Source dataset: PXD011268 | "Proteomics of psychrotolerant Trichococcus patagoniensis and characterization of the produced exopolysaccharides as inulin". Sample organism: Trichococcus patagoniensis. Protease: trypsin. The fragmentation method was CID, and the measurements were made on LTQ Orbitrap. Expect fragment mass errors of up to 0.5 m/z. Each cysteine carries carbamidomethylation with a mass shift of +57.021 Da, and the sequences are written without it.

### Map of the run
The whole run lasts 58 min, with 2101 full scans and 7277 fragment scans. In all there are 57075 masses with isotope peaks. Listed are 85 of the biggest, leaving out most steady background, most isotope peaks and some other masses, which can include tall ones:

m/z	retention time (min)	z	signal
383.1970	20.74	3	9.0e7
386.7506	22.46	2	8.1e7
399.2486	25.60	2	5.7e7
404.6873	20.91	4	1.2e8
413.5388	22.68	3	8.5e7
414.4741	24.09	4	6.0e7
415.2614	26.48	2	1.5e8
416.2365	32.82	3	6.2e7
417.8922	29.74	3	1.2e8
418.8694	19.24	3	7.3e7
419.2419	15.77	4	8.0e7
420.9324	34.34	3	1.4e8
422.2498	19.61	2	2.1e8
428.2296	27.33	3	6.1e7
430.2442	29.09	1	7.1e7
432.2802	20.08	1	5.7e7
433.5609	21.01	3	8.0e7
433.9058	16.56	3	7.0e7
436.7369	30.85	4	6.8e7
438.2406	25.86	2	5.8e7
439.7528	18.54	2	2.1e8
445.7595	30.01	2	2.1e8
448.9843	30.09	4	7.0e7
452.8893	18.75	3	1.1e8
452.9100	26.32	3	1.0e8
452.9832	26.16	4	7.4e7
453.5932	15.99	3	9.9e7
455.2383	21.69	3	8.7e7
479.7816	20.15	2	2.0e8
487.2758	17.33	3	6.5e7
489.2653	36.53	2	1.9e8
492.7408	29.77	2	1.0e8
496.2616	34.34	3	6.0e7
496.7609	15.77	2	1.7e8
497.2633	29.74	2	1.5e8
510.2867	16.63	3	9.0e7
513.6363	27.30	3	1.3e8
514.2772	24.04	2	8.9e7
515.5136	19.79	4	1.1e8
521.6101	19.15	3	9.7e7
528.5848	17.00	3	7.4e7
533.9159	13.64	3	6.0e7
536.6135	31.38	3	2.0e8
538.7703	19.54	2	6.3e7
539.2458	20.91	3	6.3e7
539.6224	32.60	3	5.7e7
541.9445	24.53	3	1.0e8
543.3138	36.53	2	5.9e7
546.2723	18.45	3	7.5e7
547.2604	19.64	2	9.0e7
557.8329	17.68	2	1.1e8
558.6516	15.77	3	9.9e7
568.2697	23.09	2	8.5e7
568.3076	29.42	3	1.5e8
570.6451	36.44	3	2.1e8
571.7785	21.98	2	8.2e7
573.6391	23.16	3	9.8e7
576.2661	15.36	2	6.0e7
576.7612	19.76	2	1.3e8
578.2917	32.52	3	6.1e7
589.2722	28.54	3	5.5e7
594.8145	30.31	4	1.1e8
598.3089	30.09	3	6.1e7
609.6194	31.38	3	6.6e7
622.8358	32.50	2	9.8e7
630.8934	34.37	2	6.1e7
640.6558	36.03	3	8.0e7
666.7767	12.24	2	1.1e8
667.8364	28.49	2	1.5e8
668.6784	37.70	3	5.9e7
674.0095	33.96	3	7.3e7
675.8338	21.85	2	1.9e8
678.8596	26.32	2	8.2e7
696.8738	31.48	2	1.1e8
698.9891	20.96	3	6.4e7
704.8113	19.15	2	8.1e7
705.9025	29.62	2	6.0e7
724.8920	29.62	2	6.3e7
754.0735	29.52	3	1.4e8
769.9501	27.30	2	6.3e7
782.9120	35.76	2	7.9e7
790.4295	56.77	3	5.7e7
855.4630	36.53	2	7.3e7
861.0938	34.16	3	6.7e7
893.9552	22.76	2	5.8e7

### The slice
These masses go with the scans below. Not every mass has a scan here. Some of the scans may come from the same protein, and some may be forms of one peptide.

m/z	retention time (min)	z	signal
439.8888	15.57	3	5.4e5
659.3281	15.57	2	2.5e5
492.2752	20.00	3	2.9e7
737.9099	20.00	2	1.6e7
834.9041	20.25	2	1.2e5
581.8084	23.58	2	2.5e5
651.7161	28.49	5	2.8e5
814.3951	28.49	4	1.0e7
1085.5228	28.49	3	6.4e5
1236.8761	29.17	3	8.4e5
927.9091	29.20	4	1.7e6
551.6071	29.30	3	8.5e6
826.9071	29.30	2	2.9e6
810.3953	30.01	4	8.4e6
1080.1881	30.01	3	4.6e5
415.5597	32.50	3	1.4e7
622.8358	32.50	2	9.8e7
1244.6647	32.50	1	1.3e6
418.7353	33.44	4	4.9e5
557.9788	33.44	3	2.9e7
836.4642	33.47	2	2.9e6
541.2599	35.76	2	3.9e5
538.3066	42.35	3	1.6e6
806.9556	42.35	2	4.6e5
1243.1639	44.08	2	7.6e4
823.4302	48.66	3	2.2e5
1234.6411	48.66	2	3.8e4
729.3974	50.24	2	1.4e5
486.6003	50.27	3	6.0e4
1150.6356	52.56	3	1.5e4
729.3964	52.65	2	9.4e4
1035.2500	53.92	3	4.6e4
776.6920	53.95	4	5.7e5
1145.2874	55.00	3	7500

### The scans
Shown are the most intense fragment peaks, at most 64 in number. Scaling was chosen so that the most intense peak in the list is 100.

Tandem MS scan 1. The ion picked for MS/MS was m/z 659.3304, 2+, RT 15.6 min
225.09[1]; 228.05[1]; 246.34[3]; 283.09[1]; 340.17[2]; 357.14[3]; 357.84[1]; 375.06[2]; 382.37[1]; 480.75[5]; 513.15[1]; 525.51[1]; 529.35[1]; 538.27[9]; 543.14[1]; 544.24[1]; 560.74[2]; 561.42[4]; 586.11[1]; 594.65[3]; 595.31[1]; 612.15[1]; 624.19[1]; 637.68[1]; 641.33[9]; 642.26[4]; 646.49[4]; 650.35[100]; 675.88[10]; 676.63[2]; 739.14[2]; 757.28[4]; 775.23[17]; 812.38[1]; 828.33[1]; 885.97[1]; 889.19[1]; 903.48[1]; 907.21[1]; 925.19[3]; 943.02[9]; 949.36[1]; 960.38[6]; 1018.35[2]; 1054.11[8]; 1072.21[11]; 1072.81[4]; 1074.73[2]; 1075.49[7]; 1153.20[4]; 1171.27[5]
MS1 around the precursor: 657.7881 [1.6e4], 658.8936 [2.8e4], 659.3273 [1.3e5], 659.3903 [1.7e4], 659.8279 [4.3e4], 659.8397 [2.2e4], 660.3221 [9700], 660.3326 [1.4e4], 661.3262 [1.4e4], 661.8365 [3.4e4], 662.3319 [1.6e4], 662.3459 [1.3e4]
Fragment matches: [(246.34, "y2"), (561.42, "y5"), (675.88, "y6"), (775.23, "y7"), (960.38, "y9"), (480.75, "y9(2+)"), (1075.49, "y10"), (538.27, "y10(2+)"), (594.65, "y11(2+)"), (1072.21, "b10"), (357.14, "y3-18"), (925.19, "b9-18"), (650.35, "p-18(2+)")]
Match: ELDGKVDADEVK
Estimated confidence: firm, 99%
Protein: Chaperone protein DnaK (dnaK, A0A2T5ILN3)

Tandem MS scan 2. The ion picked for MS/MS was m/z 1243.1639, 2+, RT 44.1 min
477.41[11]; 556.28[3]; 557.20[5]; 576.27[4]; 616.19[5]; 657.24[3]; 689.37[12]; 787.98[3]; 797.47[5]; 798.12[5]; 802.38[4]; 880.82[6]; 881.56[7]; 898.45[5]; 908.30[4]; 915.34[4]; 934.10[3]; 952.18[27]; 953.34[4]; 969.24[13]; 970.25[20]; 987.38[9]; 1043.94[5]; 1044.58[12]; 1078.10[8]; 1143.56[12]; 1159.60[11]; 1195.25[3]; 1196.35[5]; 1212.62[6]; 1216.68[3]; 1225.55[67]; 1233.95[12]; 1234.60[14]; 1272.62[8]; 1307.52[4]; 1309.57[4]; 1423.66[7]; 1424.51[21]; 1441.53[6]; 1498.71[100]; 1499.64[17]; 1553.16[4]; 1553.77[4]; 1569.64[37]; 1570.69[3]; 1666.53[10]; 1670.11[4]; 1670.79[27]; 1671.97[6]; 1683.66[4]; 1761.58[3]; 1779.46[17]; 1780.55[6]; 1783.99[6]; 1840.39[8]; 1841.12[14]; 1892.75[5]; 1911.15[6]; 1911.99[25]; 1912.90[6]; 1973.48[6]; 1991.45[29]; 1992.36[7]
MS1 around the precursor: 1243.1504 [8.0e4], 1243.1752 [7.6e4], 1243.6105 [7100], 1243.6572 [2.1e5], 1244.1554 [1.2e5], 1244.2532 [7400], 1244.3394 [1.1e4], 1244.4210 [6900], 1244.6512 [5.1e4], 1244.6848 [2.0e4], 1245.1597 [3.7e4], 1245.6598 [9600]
Fragment matches: [(477.41, "y5"), (576.27, "y6"), (689.37, "y7"), (802.38, "y8"), (915.34, "y9"), (1044.58, "y10"), (1159.60, "y11"), (1272.62, "y12"), (1498.71, "y14"), (1569.64, "y15"), (1670.79, "y16"), (1783.99, "y17"), (1841.12, "y18"), (1911.99, "y19"), (1078.10, "y21(2+)"), (1143.56, "y22(2+)"), (987.38, "b10"), (1441.53, "b14"), (1683.66, "b16"), (556.28, "b5-18"), (557.20, "b5-17"), (797.47, "b8-18"), (969.24, "b10-18"), (970.25, "b10-17"), (1309.57, "b13-17"), (1423.66, "b14-18"), (1424.51, "b14-17"), (1553.77, "b15-17"), (1233.95, "p-18(2+)"), (1499.64, "y14 M+1"), (1671.97, "y16 M+1"), (1912.90, "y19 M+1")]
Match: QAMKDAGLTAPEIDEIILVGGSTR
Estimated confidence: firm, 99%
Protein: Chaperone protein DnaK (dnaK, A0A2T5ILN3)

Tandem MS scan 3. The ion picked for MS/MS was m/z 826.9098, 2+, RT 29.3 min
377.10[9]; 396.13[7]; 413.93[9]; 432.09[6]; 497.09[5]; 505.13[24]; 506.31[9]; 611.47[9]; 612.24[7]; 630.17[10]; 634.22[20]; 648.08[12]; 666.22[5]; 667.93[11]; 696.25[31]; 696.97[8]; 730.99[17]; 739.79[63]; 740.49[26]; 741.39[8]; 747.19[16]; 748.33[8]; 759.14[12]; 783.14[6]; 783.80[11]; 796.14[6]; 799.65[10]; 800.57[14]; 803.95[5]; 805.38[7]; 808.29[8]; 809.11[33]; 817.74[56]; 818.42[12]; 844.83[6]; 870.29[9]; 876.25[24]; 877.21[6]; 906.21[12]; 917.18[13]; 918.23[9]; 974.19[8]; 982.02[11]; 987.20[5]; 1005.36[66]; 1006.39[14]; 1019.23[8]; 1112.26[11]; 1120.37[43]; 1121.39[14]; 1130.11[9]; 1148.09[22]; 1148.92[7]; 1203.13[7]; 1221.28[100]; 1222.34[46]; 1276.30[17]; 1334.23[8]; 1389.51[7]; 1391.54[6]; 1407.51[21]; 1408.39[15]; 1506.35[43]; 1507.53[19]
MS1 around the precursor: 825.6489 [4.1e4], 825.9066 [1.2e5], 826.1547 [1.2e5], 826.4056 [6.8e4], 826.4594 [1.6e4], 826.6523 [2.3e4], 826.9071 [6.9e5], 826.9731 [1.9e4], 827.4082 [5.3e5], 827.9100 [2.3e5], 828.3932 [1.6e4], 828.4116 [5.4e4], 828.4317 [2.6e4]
Fragment matches: [(377.10, "y3"), (505.13, "y4"), (634.22, "y5"), (747.19, "y6"), (876.25, "y7"), (1005.36, "y8"), (1120.37, "y9"), (1221.28, "y10"), (611.47, "y10(2+)"), (667.93, "y11(2+)"), (1391.54, "y12"), (696.25, "y12(2+)"), (739.79, "y13(2+)"), (783.14, "y14(2+)"), (432.09, "b5"), (648.08, "b7"), (906.21, "b9"), (1019.23, "b10"), (1148.09, "b11"), (1276.30, "b12"), (1407.51, "b13"), (1506.35, "b14"), (987.20, "y8-18"), (413.93, "b5-18"), (630.17, "b7-18"), (759.14, "b8-18"), (1389.51, "b13-18"), (817.74, "p-18(2+)"), (506.31, "y4 M+1"), (748.33, "y6 M+1"), (877.21, "y7 M+1"), (1006.39, "y8 M+1"), (1121.39, "y9 M+1"), (1148.92, "b11 M+1"), (1222.34, "y10 M+1"), (1408.39, "b13 M+1"), (1507.53, "b14 M+1")]
Match: SSSGLTDEEIEKMVK
Estimated confidence: firm, 99%
Protein: Chaperone protein DnaK (dnaK, A0A2T5ILN3)

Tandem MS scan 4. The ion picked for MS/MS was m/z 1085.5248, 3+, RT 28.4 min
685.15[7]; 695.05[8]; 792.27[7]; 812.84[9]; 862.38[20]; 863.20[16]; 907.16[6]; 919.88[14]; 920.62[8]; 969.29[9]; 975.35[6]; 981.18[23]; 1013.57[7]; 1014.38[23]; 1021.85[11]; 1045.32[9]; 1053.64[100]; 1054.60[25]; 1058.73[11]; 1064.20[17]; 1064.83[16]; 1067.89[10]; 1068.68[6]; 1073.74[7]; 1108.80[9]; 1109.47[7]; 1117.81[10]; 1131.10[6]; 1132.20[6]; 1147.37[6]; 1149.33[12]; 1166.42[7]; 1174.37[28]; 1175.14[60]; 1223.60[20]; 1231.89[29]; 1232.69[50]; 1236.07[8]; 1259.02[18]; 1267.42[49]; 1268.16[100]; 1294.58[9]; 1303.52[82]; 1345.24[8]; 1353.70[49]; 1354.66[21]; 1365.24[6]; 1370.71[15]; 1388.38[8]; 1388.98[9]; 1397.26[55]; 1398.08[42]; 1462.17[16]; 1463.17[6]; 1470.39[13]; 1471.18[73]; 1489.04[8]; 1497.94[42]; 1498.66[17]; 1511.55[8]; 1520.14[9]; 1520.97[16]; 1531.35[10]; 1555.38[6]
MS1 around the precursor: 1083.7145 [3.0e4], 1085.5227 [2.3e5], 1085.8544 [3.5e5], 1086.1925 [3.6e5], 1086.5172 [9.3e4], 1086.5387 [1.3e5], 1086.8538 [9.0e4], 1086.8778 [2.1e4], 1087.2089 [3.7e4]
Fragment matches: [(695.05, "y12(2+)"), (862.38, "y15(2+)"), (919.88, "y16(2+)"), (969.29, "y17(2+)"), (1053.64, "y19(2+)"), (1117.81, "y20(2+)"), (1231.89, "y22(2+)"), (1267.42, "y23(2+)"), (1303.52, "y24(2+)"), (1353.70, "y25(2+)"), (1397.26, "y26(2+)"), (1471.18, "y27(2+)"), (1520.14, "y28(2+)"), (792.27, "b8"), (1149.33, "b11"), (1497.94, "b28(2+)"), (1370.71, "y12-18")]
Match: SQVFSTAADNQPAVDVHVLQGERPM(ox)ANDNK
Estimated confidence: firm, 99%
Protein: Chaperone protein DnaK (dnaK, A0A2T5ILN3)

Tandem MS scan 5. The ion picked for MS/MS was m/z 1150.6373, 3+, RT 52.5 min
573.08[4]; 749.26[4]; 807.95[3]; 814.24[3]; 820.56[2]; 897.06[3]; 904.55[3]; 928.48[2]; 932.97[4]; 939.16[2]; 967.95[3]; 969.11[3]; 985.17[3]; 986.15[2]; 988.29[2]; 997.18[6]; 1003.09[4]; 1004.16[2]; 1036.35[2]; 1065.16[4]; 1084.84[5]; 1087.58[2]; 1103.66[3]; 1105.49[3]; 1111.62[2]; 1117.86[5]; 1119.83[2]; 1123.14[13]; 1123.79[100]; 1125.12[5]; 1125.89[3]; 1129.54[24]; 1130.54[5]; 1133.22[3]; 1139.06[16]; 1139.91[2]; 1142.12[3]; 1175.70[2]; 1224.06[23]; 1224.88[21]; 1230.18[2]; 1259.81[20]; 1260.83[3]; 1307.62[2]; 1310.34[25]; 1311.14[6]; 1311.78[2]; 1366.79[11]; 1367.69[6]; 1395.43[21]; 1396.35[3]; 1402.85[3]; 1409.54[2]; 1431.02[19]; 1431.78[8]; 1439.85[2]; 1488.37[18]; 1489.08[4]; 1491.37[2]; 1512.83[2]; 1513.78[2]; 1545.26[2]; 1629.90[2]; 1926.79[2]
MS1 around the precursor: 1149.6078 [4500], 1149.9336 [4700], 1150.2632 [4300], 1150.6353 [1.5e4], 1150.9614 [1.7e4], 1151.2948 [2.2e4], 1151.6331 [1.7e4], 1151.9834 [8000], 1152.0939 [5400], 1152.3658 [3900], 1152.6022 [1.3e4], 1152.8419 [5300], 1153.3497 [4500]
Fragment matches: [(1123.79, "y10"), (1311.78, "y12"), (932.97, "y18(2+)"), (997.18, "y19(2+)"), (1175.70, "y22(2+)"), (1224.06, "y23(2+)"), (1259.81, "y24(2+)"), (1310.34, "y25(2+)"), (1366.79, "y26(2+)"), (1395.43, "y27(2+)"), (1431.02, "y28(2+)"), (1488.37, "y29(2+)"), (988.29, "y19-18(2+)"), (904.55, "a9")]
Match: QAM(ox)KDAGLTAPEIDEIILVGGSTRIPAVIEAVR
Estimated confidence: firm, 99%
Protein: Chaperone protein DnaK (dnaK, A0A2T5ILN3)

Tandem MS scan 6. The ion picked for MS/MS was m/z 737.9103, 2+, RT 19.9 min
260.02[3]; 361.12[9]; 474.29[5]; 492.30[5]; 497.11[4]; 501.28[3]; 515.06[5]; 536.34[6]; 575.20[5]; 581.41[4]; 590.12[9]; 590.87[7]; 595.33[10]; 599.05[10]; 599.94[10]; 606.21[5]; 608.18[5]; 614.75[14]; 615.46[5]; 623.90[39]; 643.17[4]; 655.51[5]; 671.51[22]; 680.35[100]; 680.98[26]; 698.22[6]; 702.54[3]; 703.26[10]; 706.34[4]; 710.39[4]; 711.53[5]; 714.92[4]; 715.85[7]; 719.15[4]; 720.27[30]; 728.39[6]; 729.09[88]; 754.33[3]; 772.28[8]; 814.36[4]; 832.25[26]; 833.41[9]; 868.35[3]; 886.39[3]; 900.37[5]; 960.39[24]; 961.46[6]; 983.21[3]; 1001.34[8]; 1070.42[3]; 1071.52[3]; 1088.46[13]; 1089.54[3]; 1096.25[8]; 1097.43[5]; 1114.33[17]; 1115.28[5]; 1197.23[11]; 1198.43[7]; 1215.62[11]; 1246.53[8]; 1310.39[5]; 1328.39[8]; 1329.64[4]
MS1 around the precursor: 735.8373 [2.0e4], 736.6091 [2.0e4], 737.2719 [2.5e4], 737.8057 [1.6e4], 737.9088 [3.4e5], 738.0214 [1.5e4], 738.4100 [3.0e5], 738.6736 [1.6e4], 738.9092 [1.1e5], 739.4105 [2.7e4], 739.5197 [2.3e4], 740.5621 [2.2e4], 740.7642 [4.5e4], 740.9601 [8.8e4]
Fragment matches: [(260.02, "y2"), (361.12, "y3"), (474.29, "y4"), (575.20, "y5"), (703.26, "y6"), (832.25, "y7"), (960.39, "y8"), (1088.46, "y9"), (595.33, "y10(2+)"), (1246.53, "y11"), (623.90, "y11(2+)"), (680.35, "y12(2+)"), (515.06, "b5"), (643.17, "b6"), (772.28, "b7"), (900.37, "b8"), (1001.34, "b9"), (1114.33, "b10"), (1215.62, "b11"), (814.36, "y7-18"), (1070.42, "y9-18"), (1071.52, "y9-17"), (614.75, "y11-18(2+)"), (497.11, "b5-18"), (754.33, "b7-18"), (729.09, "p-18(2+)"), (833.41, "y7 M+1"), (961.46, "y8 M+1"), (1089.54, "y9 M+1"), (1115.28, "b10 M+1")]
Match: DLGTQKEQTITIK
Estimated confidence: firm, 99%
Protein: Chaperone protein DnaK (dnaK, A0A2T5ILN3)

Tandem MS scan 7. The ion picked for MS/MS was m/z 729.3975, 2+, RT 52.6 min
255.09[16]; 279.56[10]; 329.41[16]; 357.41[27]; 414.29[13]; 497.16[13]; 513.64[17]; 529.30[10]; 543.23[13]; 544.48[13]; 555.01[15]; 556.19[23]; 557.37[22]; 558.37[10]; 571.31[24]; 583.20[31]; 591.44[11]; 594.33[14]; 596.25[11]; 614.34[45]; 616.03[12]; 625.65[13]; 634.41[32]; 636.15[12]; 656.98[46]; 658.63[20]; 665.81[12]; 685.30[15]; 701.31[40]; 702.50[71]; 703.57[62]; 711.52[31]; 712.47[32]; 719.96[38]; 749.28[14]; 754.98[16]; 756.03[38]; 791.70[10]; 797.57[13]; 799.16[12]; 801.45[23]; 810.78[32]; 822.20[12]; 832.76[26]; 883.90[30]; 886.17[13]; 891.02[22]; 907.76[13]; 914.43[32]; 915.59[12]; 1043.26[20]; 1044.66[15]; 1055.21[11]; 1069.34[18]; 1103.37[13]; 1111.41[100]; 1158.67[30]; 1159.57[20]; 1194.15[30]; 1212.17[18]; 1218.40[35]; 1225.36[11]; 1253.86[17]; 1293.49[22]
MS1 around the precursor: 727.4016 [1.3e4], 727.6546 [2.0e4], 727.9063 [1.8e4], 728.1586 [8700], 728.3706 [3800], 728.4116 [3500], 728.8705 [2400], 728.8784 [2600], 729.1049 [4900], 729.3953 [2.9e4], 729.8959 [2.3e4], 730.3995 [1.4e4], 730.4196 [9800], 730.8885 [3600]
Fragment matches: [(702.50, "y6"), (801.45, "y7"), (914.43, "y8"), (1043.26, "y9"), (1158.67, "y10"), (636.15, "y11(2+)"), (656.98, "b6"), (756.03, "b7"), (1111.41, "b10"), (556.19, "y5-18"), (685.30, "y6-17"), (1293.49, "b12-18"), (719.96, "p-18(2+)"), (915.59, "y8 M+1"), (1159.57, "y10 M+1")]
Match: DALN(deam)ELVQNLTVK
Estimated confidence: tentative, 55%
Not ruled out: DALNELVQN(deam)LTVK (speculative, 10%); anything else (speculative, 35%)
The doubt is over which residue is modified.
Protein: Chaperone protein DnaK (dnaK, A0A2T5ILN3), if the peptide is right

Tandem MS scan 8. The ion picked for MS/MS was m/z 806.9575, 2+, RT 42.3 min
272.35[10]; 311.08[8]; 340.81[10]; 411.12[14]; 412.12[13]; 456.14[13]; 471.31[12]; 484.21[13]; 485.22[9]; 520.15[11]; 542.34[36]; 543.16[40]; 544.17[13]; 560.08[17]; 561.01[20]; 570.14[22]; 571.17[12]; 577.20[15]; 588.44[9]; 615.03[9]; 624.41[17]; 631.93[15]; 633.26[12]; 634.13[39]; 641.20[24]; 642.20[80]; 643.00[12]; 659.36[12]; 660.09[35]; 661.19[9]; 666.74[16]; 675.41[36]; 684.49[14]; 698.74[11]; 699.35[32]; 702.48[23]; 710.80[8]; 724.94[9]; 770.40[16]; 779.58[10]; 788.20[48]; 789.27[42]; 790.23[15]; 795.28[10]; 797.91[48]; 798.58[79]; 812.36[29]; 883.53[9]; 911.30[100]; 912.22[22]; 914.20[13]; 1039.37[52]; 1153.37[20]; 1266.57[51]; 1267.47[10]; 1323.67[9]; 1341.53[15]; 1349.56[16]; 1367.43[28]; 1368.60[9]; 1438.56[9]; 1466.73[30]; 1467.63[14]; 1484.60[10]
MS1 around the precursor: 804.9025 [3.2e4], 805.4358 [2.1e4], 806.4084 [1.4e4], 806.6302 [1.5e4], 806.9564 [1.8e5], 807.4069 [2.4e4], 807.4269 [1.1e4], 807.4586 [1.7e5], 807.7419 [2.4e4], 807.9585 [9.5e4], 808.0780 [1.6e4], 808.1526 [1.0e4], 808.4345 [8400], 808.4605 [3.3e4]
Fragment matches: [(702.48, "y6"), (914.20, "y8"), (1341.53, "y12"), (456.14, "b4"), (570.14, "b5"), (699.35, "b6"), (812.36, "b7"), (911.30, "b8"), (1039.37, "b9"), (1153.37, "b10"), (1266.57, "b11"), (1367.43, "b12"), (1466.73, "b13"), (1323.67, "y12-18"), (795.28, "b7-17"), (1349.56, "b12-18"), (797.91, "p-18(2+)"), (912.22, "b8 M+1"), (1267.47, "b11 M+1"), (1368.60, "b12 M+1"), (1467.63, "b13 M+1")]
Match: RDALNELVQNLTVK
Estimated confidence: firm, 99%
Protein: Chaperone protein DnaK (dnaK, A0A2T5ILN3)

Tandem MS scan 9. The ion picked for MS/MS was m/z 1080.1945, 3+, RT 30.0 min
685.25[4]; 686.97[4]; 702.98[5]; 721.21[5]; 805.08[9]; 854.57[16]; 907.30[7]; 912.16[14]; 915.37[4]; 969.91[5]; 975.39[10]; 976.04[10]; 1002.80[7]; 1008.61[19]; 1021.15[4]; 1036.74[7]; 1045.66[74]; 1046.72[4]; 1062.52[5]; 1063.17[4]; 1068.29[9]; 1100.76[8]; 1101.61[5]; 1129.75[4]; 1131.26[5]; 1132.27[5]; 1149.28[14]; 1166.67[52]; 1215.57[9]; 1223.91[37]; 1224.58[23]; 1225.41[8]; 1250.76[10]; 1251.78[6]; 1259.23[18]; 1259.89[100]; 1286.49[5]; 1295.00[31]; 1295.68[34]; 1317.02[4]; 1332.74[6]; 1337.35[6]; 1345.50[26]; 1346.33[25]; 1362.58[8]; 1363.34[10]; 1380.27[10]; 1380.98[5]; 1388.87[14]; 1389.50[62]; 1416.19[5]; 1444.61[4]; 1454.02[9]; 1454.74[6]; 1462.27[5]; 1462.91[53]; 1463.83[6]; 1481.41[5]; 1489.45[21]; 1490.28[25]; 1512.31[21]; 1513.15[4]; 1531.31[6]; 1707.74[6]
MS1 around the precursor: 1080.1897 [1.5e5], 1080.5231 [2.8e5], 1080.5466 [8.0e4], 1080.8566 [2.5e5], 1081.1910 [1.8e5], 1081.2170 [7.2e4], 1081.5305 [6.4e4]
Against scan 4, the neutral mass is about 15.99 Da lighter. The peaks in common include scan 4's b11. Moved by the same mass, divided by the ion's charge: scan 4's b28(2+) to 1489.45, y15(2+) to 854.57, y16(2+) to 912.16, y19(2+) to 1045.66, y22(2+) to 1223.91.
Fragment matches: [(805.08, "y14(2+)"), (1707.74, "y15"), (854.57, "y15(2+)"), (912.16, "y16(2+)"), (1045.66, "y19(2+)"), (1166.67, "y21(2+)"), (1223.91, "y22(2+)"), (1259.89, "y23(2+)"), (1295.00, "y24(2+)"), (1345.50, "y25(2+)"), (1389.50, "y26(2+)"), (1462.91, "y27(2+)"), (975.39, "y27(3+)"), (1512.31, "y28(2+)"), (1008.61, "y28(3+)"), (721.21, "b7"), (907.30, "b9"), (1021.15, "b10"), (1149.28, "b11"), (1489.45, "b28(2+)"), (1380.27, "y26-18(2+)"), (1215.57, "y22-17(2+) or y22-18(2+)"), (1454.02, "y27-17(2+) or y27-18(2+)")]
Match: SQVFSTAADNQPAVDVHVLQGERPMANDNK
Estimated confidence: firm, 99%
Protein: Chaperone protein DnaK (dnaK, A0A2T5ILN3)

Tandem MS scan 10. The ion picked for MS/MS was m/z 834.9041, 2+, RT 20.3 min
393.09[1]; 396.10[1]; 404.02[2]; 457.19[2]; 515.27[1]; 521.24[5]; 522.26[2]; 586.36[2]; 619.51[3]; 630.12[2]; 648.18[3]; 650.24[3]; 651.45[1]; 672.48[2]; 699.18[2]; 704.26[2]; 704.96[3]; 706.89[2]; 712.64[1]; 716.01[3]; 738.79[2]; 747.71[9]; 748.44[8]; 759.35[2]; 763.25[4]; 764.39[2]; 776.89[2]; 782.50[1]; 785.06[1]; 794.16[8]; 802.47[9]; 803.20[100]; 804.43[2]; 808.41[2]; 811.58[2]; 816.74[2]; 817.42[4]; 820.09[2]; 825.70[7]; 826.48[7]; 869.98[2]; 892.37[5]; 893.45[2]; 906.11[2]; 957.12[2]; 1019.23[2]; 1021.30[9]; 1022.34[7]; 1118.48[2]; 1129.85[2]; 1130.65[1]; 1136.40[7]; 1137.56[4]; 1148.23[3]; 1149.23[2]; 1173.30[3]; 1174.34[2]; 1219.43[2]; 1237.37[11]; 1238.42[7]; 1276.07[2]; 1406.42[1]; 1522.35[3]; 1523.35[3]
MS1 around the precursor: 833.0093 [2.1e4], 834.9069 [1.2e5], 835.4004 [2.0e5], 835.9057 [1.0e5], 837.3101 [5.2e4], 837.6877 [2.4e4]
Compared with scan 3, the neutral mass is about 15.99 Da heavier. Shared peaks include that scan's b7 and b11. Shifted by that mass: scan 3's y4 to 521.24, y5 to 650.24, y6 to 763.25, y7 to 892.37, y8 to 1021.30.
Fragment matches: [(521.24, "y4"), (650.24, "y5"), (763.25, "y6"), (892.37, "y7"), (1021.30, "y8"), (1136.40, "y9"), (1237.37, "y10"), (704.26, "y12(2+)"), (747.71, "y13(2+)"), (648.18, "b7"), (1148.23, "b11"), (630.12, "b7-18"), (825.70, "p-18(2+)"), (522.26, "y4 M+1"), (764.39, "y6 M+1"), (893.45, "y7 M+1"), (1022.34, "y8 M+1"), (1137.56, "y9 M+1"), (1149.23, "b11 M+1"), (1238.42, "y10 M+1")]
Match: SSSGLTDEEIEKM(ox)VK
Estimated confidence: firm, 99%
Protein: Chaperone protein DnaK (dnaK, A0A2T5ILN3)

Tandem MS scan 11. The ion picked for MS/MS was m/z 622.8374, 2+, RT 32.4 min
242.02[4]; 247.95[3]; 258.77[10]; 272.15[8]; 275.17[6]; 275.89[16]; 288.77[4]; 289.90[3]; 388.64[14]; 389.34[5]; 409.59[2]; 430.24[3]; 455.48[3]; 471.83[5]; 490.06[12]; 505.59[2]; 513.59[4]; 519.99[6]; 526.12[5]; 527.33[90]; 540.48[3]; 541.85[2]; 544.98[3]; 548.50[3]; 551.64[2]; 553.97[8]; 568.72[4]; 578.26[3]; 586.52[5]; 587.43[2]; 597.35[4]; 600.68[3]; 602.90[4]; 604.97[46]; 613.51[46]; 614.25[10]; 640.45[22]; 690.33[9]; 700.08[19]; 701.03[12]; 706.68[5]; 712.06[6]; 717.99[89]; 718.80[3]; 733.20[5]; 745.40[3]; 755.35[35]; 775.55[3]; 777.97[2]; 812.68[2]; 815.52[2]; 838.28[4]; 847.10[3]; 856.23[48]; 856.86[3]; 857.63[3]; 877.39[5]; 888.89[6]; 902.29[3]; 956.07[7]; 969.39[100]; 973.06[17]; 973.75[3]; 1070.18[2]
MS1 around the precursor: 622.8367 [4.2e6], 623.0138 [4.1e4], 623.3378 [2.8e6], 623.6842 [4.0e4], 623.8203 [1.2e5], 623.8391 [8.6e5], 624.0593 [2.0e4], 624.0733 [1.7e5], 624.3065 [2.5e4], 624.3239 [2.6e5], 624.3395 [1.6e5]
Fragment matches: [(272.15, "y2"), (430.24, "y4"), (527.33, "y5"), (640.45, "y6"), (755.35, "y7"), (856.23, "y8"), (969.39, "y9"), (275.89, "b2"), (490.06, "b4"), (604.97, "b5"), (717.99, "b6"), (902.29, "b8"), (973.06, "b9"), (838.28, "y8-18"), (258.77, "b2-17"), (700.08, "b6-18"), (247.95, "a2"), (613.51, "p-18(2+)"), (701.03, "b6-18 M+1"), (718.80, "b6 M+1")]
Match: FQLTDIPSAPR
Estimated confidence: firm, 99%
Protein: Chaperone protein DnaK (dnaK, A0A2T5ILN3)

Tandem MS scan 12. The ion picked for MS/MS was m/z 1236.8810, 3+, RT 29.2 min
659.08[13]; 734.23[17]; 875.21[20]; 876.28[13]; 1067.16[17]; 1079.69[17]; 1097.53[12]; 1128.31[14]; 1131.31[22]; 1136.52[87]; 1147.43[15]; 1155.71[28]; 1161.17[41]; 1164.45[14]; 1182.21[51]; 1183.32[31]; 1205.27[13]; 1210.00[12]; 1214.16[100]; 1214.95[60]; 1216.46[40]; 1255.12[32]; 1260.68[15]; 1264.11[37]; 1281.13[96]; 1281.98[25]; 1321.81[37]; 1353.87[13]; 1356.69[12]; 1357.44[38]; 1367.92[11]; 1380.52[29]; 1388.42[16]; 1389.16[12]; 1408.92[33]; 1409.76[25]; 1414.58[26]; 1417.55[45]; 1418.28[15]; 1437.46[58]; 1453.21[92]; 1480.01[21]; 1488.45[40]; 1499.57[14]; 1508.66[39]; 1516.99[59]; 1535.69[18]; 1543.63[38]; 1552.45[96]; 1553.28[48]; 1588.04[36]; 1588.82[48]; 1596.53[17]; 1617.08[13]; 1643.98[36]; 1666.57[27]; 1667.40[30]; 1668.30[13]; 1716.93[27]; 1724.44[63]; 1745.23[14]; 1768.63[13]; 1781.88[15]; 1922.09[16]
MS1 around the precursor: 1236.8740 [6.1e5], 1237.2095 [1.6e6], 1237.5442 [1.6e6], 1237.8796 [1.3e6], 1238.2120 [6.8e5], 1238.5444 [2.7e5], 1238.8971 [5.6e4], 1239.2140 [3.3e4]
Fragment matches: [(734.23, "y6"), (1067.16, "y9"), (1182.21, "y10"), (1281.13, "y11"), (1380.52, "y12"), (1437.46, "y13"), (1667.40, "y15"), (1161.17, "y22(2+)"), (1353.87, "y25(2+)"), (1417.55, "y26(2+)"), (1453.21, "y27(2+)"), (1516.99, "y28(2+)"), (1588.04, "y30(2+)"), (1716.93, "y32(2+)"), (875.21, "b8"), (1131.31, "b10"), (1388.42, "b12"), (1136.52, "b21(2+)"), (1214.16, "b23(2+)"), (1264.11, "b24(2+)"), (1321.81, "b25(2+)"), (1357.44, "b26(2+)"), (1414.58, "b27(2+)"), (1488.45, "b28(2+)"), (1617.08, "b30(2+)"), (1666.57, "b31(2+)"), (1724.44, "b32(2+)"), (1781.88, "b33(2+)"), (659.08, "b6-17"), (1499.57, "b14-17"), (1205.27, "b23-18(2+)"), (1255.12, "b24-18(2+)"), (1543.63, "b29-18(2+) or y29-18(2+)"), (1768.63, "y16 or b16"), (876.28, "b8 M+1"), (1183.32, "y10 M+1"), (1281.98, "y11 M+1"), (1668.30, "y15 M+1")]
Match: LYEQAAQAQQQEGAHDTATDDGVVDADFEEVDDK
Estimated confidence: firm, 99%
Protein: Chaperone protein DnaK (dnaK, A0A2T5ILN3)

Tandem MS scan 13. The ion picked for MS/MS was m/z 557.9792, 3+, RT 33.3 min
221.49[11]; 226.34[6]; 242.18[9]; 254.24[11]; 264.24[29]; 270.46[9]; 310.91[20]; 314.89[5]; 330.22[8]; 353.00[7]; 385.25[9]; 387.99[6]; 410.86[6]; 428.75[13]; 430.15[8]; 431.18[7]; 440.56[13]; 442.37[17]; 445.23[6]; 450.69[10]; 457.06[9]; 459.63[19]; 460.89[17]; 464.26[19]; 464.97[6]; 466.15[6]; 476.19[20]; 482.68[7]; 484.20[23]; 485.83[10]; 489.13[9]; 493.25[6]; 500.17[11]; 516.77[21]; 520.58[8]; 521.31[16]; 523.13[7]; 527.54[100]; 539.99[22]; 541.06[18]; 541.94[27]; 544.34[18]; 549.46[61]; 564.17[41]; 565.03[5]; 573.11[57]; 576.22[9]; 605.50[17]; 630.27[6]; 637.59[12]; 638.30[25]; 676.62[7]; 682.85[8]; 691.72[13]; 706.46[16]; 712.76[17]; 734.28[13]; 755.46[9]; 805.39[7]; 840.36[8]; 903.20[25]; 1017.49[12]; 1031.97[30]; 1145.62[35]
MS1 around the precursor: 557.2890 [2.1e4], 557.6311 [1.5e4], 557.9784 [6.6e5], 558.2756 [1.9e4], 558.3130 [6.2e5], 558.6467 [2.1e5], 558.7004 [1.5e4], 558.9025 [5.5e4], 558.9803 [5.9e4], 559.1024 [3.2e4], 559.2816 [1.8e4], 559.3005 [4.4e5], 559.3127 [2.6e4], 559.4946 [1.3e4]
Against scan 11, this peptide measures about 427.26 Da heavier. Recurring here: scan 11's y4, y5 and y7. Moved by the same mass: that scan's b6 to 1145.62 (b10 here).
Fragment matches: [(430.15, "y4"), (527.54, "y5"), (264.24, "y5(2+)"), (755.46, "y7"), (428.75, "y8(2+)"), (549.46, "y10(2+)"), (459.63, "b8(2+)"), (516.77, "b9(2+)"), (1145.62, "b10"), (573.11, "b10(2+)"), (564.17, "b10-18(2+)"), (254.24, "b3-18 or y2-18")]
Match: TLGRFQLTDIPSAPR
Estimated confidence: good, 90%
Protein: Chaperone protein DnaK (dnaK, A0A2T5ILN3)

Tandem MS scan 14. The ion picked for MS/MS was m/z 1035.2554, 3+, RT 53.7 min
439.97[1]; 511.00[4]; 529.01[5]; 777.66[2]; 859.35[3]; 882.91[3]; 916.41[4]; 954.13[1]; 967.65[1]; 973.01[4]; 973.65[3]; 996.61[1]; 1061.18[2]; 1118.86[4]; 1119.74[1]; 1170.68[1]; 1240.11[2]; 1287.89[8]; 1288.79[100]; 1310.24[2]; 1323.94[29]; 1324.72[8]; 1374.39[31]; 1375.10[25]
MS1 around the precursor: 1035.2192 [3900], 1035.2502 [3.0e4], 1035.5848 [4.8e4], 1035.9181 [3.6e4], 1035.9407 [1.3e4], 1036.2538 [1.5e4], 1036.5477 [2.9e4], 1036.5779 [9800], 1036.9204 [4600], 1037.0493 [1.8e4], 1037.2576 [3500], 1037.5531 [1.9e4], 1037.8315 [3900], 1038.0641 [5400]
Fragment matches: [(1118.86, "y21(2+)"), (859.35, "y24(3+)"), (1323.94, "y25(2+)"), (882.91, "y25(3+)"), (1374.39, "y26(2+)"), (973.65, "y28(3+)")]
Match: DAGLTAPEIDEIILVGGSTRIPAVIEAVRK
Estimated confidence: good, 90%
Protein: Chaperone protein DnaK (dnaK, A0A2T5ILN3)

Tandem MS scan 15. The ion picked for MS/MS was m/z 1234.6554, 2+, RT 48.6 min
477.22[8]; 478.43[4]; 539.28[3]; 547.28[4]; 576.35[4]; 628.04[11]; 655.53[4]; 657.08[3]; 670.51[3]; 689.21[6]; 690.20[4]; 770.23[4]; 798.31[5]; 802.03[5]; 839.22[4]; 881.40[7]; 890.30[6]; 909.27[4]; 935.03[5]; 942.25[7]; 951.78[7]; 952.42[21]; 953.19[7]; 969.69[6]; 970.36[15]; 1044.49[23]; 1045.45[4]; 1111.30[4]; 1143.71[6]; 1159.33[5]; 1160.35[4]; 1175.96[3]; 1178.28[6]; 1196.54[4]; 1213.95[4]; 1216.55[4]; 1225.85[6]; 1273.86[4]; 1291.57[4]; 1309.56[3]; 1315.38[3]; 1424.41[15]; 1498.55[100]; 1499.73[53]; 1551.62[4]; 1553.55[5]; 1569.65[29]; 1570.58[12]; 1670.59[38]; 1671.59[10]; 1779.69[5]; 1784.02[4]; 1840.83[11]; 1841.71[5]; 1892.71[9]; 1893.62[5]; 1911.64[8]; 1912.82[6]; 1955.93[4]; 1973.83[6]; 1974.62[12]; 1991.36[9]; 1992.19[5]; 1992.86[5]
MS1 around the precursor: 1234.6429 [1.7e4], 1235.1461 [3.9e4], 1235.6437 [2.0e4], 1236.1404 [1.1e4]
Against scan 2, this peptide measures about 17.02 Da lighter. Recurring here: that scan's y7, y10, y11, y14, y15, y16, y18 and y19. Moved by the same mass: scan 2's b10 to 970.36, b14 to 1424.41.
Fragment matches: [(689.21, "y7"), (1044.49, "y10"), (1159.33, "y11"), (1498.55, "y14"), (1569.65, "y15"), (1670.59, "y16"), (1840.83, "y18"), (1911.64, "y19"), (628.04, "b6"), (798.31, "b8"), (970.36, "b10"), (1309.56, "b13"), (1424.41, "b14"), (1553.55, "b15"), (1779.69, "b17"), (1892.71, "b18"), (1551.62, "y15-18"), (952.42, "b10-18"), (1178.28, "b12-18"), (1973.83, "b19-18"), (657.08, "a7"), (770.23, "a8"), (942.25, "a10"), (1045.45, "y10 M+1"), (1160.35, "y11 M+1"), (1499.73, "y14 M+1"), (1570.58, "y15 M+1"), (1671.59, "y16 M+1"), (1841.71, "y18 M+1"), (1893.62, "b18 M+1"), (1912.82, "y19 M+1")]
Match: (pyro)-QAMKDAGLTAPEIDEIILVGGSTR
Estimated confidence: good, 90%
Protein: Chaperone protein DnaK (dnaK, A0A2T5ILN3)

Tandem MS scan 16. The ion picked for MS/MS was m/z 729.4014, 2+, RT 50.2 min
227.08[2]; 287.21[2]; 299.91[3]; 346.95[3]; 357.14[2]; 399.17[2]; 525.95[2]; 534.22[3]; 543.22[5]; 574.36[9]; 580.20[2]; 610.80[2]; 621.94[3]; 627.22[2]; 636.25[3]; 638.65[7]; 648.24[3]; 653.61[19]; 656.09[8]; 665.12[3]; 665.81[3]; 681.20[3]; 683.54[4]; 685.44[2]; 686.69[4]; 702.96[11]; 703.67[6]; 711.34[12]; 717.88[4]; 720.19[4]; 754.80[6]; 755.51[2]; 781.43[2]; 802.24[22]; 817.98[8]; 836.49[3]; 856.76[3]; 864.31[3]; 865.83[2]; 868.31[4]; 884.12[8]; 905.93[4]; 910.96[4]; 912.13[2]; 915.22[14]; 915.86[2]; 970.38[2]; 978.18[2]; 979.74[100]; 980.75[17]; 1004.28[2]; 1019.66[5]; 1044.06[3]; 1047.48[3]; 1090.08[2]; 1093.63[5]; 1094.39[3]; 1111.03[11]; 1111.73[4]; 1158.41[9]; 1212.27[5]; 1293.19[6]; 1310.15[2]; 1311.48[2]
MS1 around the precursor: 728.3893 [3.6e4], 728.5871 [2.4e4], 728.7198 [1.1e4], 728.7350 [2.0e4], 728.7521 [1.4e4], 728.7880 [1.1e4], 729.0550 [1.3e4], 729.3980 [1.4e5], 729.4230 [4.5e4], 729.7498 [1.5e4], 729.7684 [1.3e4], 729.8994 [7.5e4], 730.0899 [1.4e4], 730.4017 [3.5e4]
Against scan 8, the neutral mass is about 155.11 Da lighter. Recurring here: scan 8's y6. Moved by the same mass: that scan's b9 to 884.12 (b8 here), b12 to 1212.27 (b11 here), b13 to 1311.48 (b12 here).
Fragment matches: [(346.95, "y3"), (574.36, "y5"), (702.96, "y6"), (802.24, "y7"), (915.22, "y8"), (1158.41, "y10"), (636.25, "y11(2+)"), (299.91, "b3"), (543.22, "b5"), (656.09, "b6"), (884.12, "b8"), (1212.27, "b11"), (1311.48, "b12"), (525.95, "b5-17"), (720.19, "p-18(2+)")]
Match: DALNELVQ(deam)NLTVK
Estimated confidence: good, 95%
Protein: Chaperone protein DnaK (dnaK, A0A2T5ILN3)

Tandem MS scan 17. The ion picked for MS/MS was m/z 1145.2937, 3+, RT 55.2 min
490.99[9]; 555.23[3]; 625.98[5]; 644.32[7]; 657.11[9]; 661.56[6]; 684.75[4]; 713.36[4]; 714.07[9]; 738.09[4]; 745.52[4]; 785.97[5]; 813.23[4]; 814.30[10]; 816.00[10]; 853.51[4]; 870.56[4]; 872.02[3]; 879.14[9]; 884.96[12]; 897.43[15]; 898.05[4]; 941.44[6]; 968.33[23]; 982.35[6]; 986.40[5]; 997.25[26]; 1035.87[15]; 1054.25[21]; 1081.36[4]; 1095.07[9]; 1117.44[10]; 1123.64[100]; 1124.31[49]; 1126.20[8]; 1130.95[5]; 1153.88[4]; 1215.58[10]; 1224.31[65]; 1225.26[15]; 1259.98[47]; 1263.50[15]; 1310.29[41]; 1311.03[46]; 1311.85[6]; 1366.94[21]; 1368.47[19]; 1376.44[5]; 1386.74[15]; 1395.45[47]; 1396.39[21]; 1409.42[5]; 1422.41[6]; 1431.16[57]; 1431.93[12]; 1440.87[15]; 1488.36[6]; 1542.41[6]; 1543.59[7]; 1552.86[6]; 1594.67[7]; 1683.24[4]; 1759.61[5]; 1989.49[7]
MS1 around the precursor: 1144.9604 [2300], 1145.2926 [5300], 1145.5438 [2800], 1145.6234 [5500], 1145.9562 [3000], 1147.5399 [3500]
Relative to scan 5, this peptide measures about 16.03 Da lighter. Recurring here: scan 5's y10, y19(2+), y24(2+), y25(2+), y26(2+), y27(2+), y28(2+) and y29(2+).
Fragment matches: [(1123.64, "y10"), (1368.47, "y13"), (684.75, "y13(2+)"), (713.36, "y14(2+)"), (997.25, "y19(2+)"), (1259.98, "y24(2+)"), (1310.29, "y25(2+)"), (1366.94, "y26(2+)"), (1395.45, "y27(2+)"), (1431.16, "y28(2+)"), (1488.36, "y29(2+)"), (785.97, "b15(2+)"), (1542.41, "a15"), (1054.25, "y20(2+) or b31(3+)"), (1215.58, "y23-17(2+) or y23-18(2+)"), (1224.31, "y11 or y23(2+)"), (1386.74, "y27-17(2+) or y27-18(2+)")]
Match: QAMKDAGLTAPEIDEIILVGGSTRIPAVIEAVR
Estimated confidence: good, 90%
Protein: Chaperone protein DnaK (dnaK, A0A2T5ILN3)

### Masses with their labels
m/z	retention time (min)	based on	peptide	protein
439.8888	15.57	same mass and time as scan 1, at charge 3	ELDGKVDADEVK	dnaK
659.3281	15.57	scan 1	ELDGKVDADEVK	dnaK
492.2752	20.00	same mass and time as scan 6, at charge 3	DLGTQKEQTITIK	dnaK
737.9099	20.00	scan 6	DLGTQKEQTITIK	dnaK
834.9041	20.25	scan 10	SSSGLTDEEIEKM(ox)VK	dnaK
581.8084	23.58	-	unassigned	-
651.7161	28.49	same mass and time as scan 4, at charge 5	SQVFSTAADNQPAVDVHVLQGERPM(ox)ANDNK	dnaK
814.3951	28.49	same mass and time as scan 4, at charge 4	SQVFSTAADNQPAVDVHVLQGERPM(ox)ANDNK	dnaK
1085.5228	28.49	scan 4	SQVFSTAADNQPAVDVHVLQGERPM(ox)ANDNK	dnaK
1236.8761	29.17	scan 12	LYEQAAQAQQQEGAHDTATDDGVVDADFEEVDDK	dnaK
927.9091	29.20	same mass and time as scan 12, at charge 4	LYEQAAQAQQQEGAHDTATDDGVVDADFEEVDDK	dnaK
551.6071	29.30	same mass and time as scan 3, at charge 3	SSSGLTDEEIEKMVK	dnaK
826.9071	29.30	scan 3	SSSGLTDEEIEKMVK	dnaK
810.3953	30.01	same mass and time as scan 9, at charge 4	SQVFSTAADNQPAVDVHVLQGERPMANDNK	dnaK
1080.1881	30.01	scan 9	SQVFSTAADNQPAVDVHVLQGERPMANDNK	dnaK
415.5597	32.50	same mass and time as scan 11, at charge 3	FQLTDIPSAPR	dnaK
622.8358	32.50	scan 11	FQLTDIPSAPR	dnaK
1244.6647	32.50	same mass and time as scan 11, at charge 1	FQLTDIPSAPR	dnaK
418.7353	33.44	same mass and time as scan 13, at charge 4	TLGRFQLTDIPSAPR	dnaK
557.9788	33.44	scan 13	TLGRFQLTDIPSAPR	dnaK
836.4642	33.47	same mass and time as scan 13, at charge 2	TLGRFQLTDIPSAPR	dnaK
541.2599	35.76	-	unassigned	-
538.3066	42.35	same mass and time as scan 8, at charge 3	RDALNELVQNLTVK	dnaK
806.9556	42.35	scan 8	RDALNELVQNLTVK	dnaK
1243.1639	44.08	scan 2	QAMKDAGLTAPEIDEIILVGGSTR	dnaK
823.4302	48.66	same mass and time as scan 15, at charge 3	(pyro)-QAMKDAGLTAPEIDEIILVGGSTR	dnaK
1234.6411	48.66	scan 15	(pyro)-QAMKDAGLTAPEIDEIILVGGSTR	dnaK
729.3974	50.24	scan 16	DALNELVQ(deam)NLTVK	dnaK
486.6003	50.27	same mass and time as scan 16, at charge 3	DALNELVQ(deam)NLTVK	dnaK
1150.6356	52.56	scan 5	QAM(ox)KDAGLTAPEIDEIILVGGSTRIPAVIEAVR	dnaK
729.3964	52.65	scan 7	DALN(deam)ELVQNLTVK (uncertain)	dnaK, if the peptide is right
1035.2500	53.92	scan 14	DAGLTAPEIDEIILVGGSTRIPAVIEAVRK	dnaK
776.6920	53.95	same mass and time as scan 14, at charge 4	DAGLTAPEIDEIILVGGSTRIPAVIEAVRK	dnaK
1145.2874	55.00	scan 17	QAMKDAGLTAPEIDEIILVGGSTRIPAVIEAVR	dnaK

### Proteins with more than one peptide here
- Scans 1, 2, 3, 4, 5, 6, 8, 9, 10, 11, 12, 13, 14, 15, 16 and 17: 12 peptides of Chaperone protein DnaK (dnaK, A0A2T5ILN3). These scans cover residues 293-326, 394-438, 461-488, 523-534 and 559-606 of its 606 residues. Scan 7 may belong here too.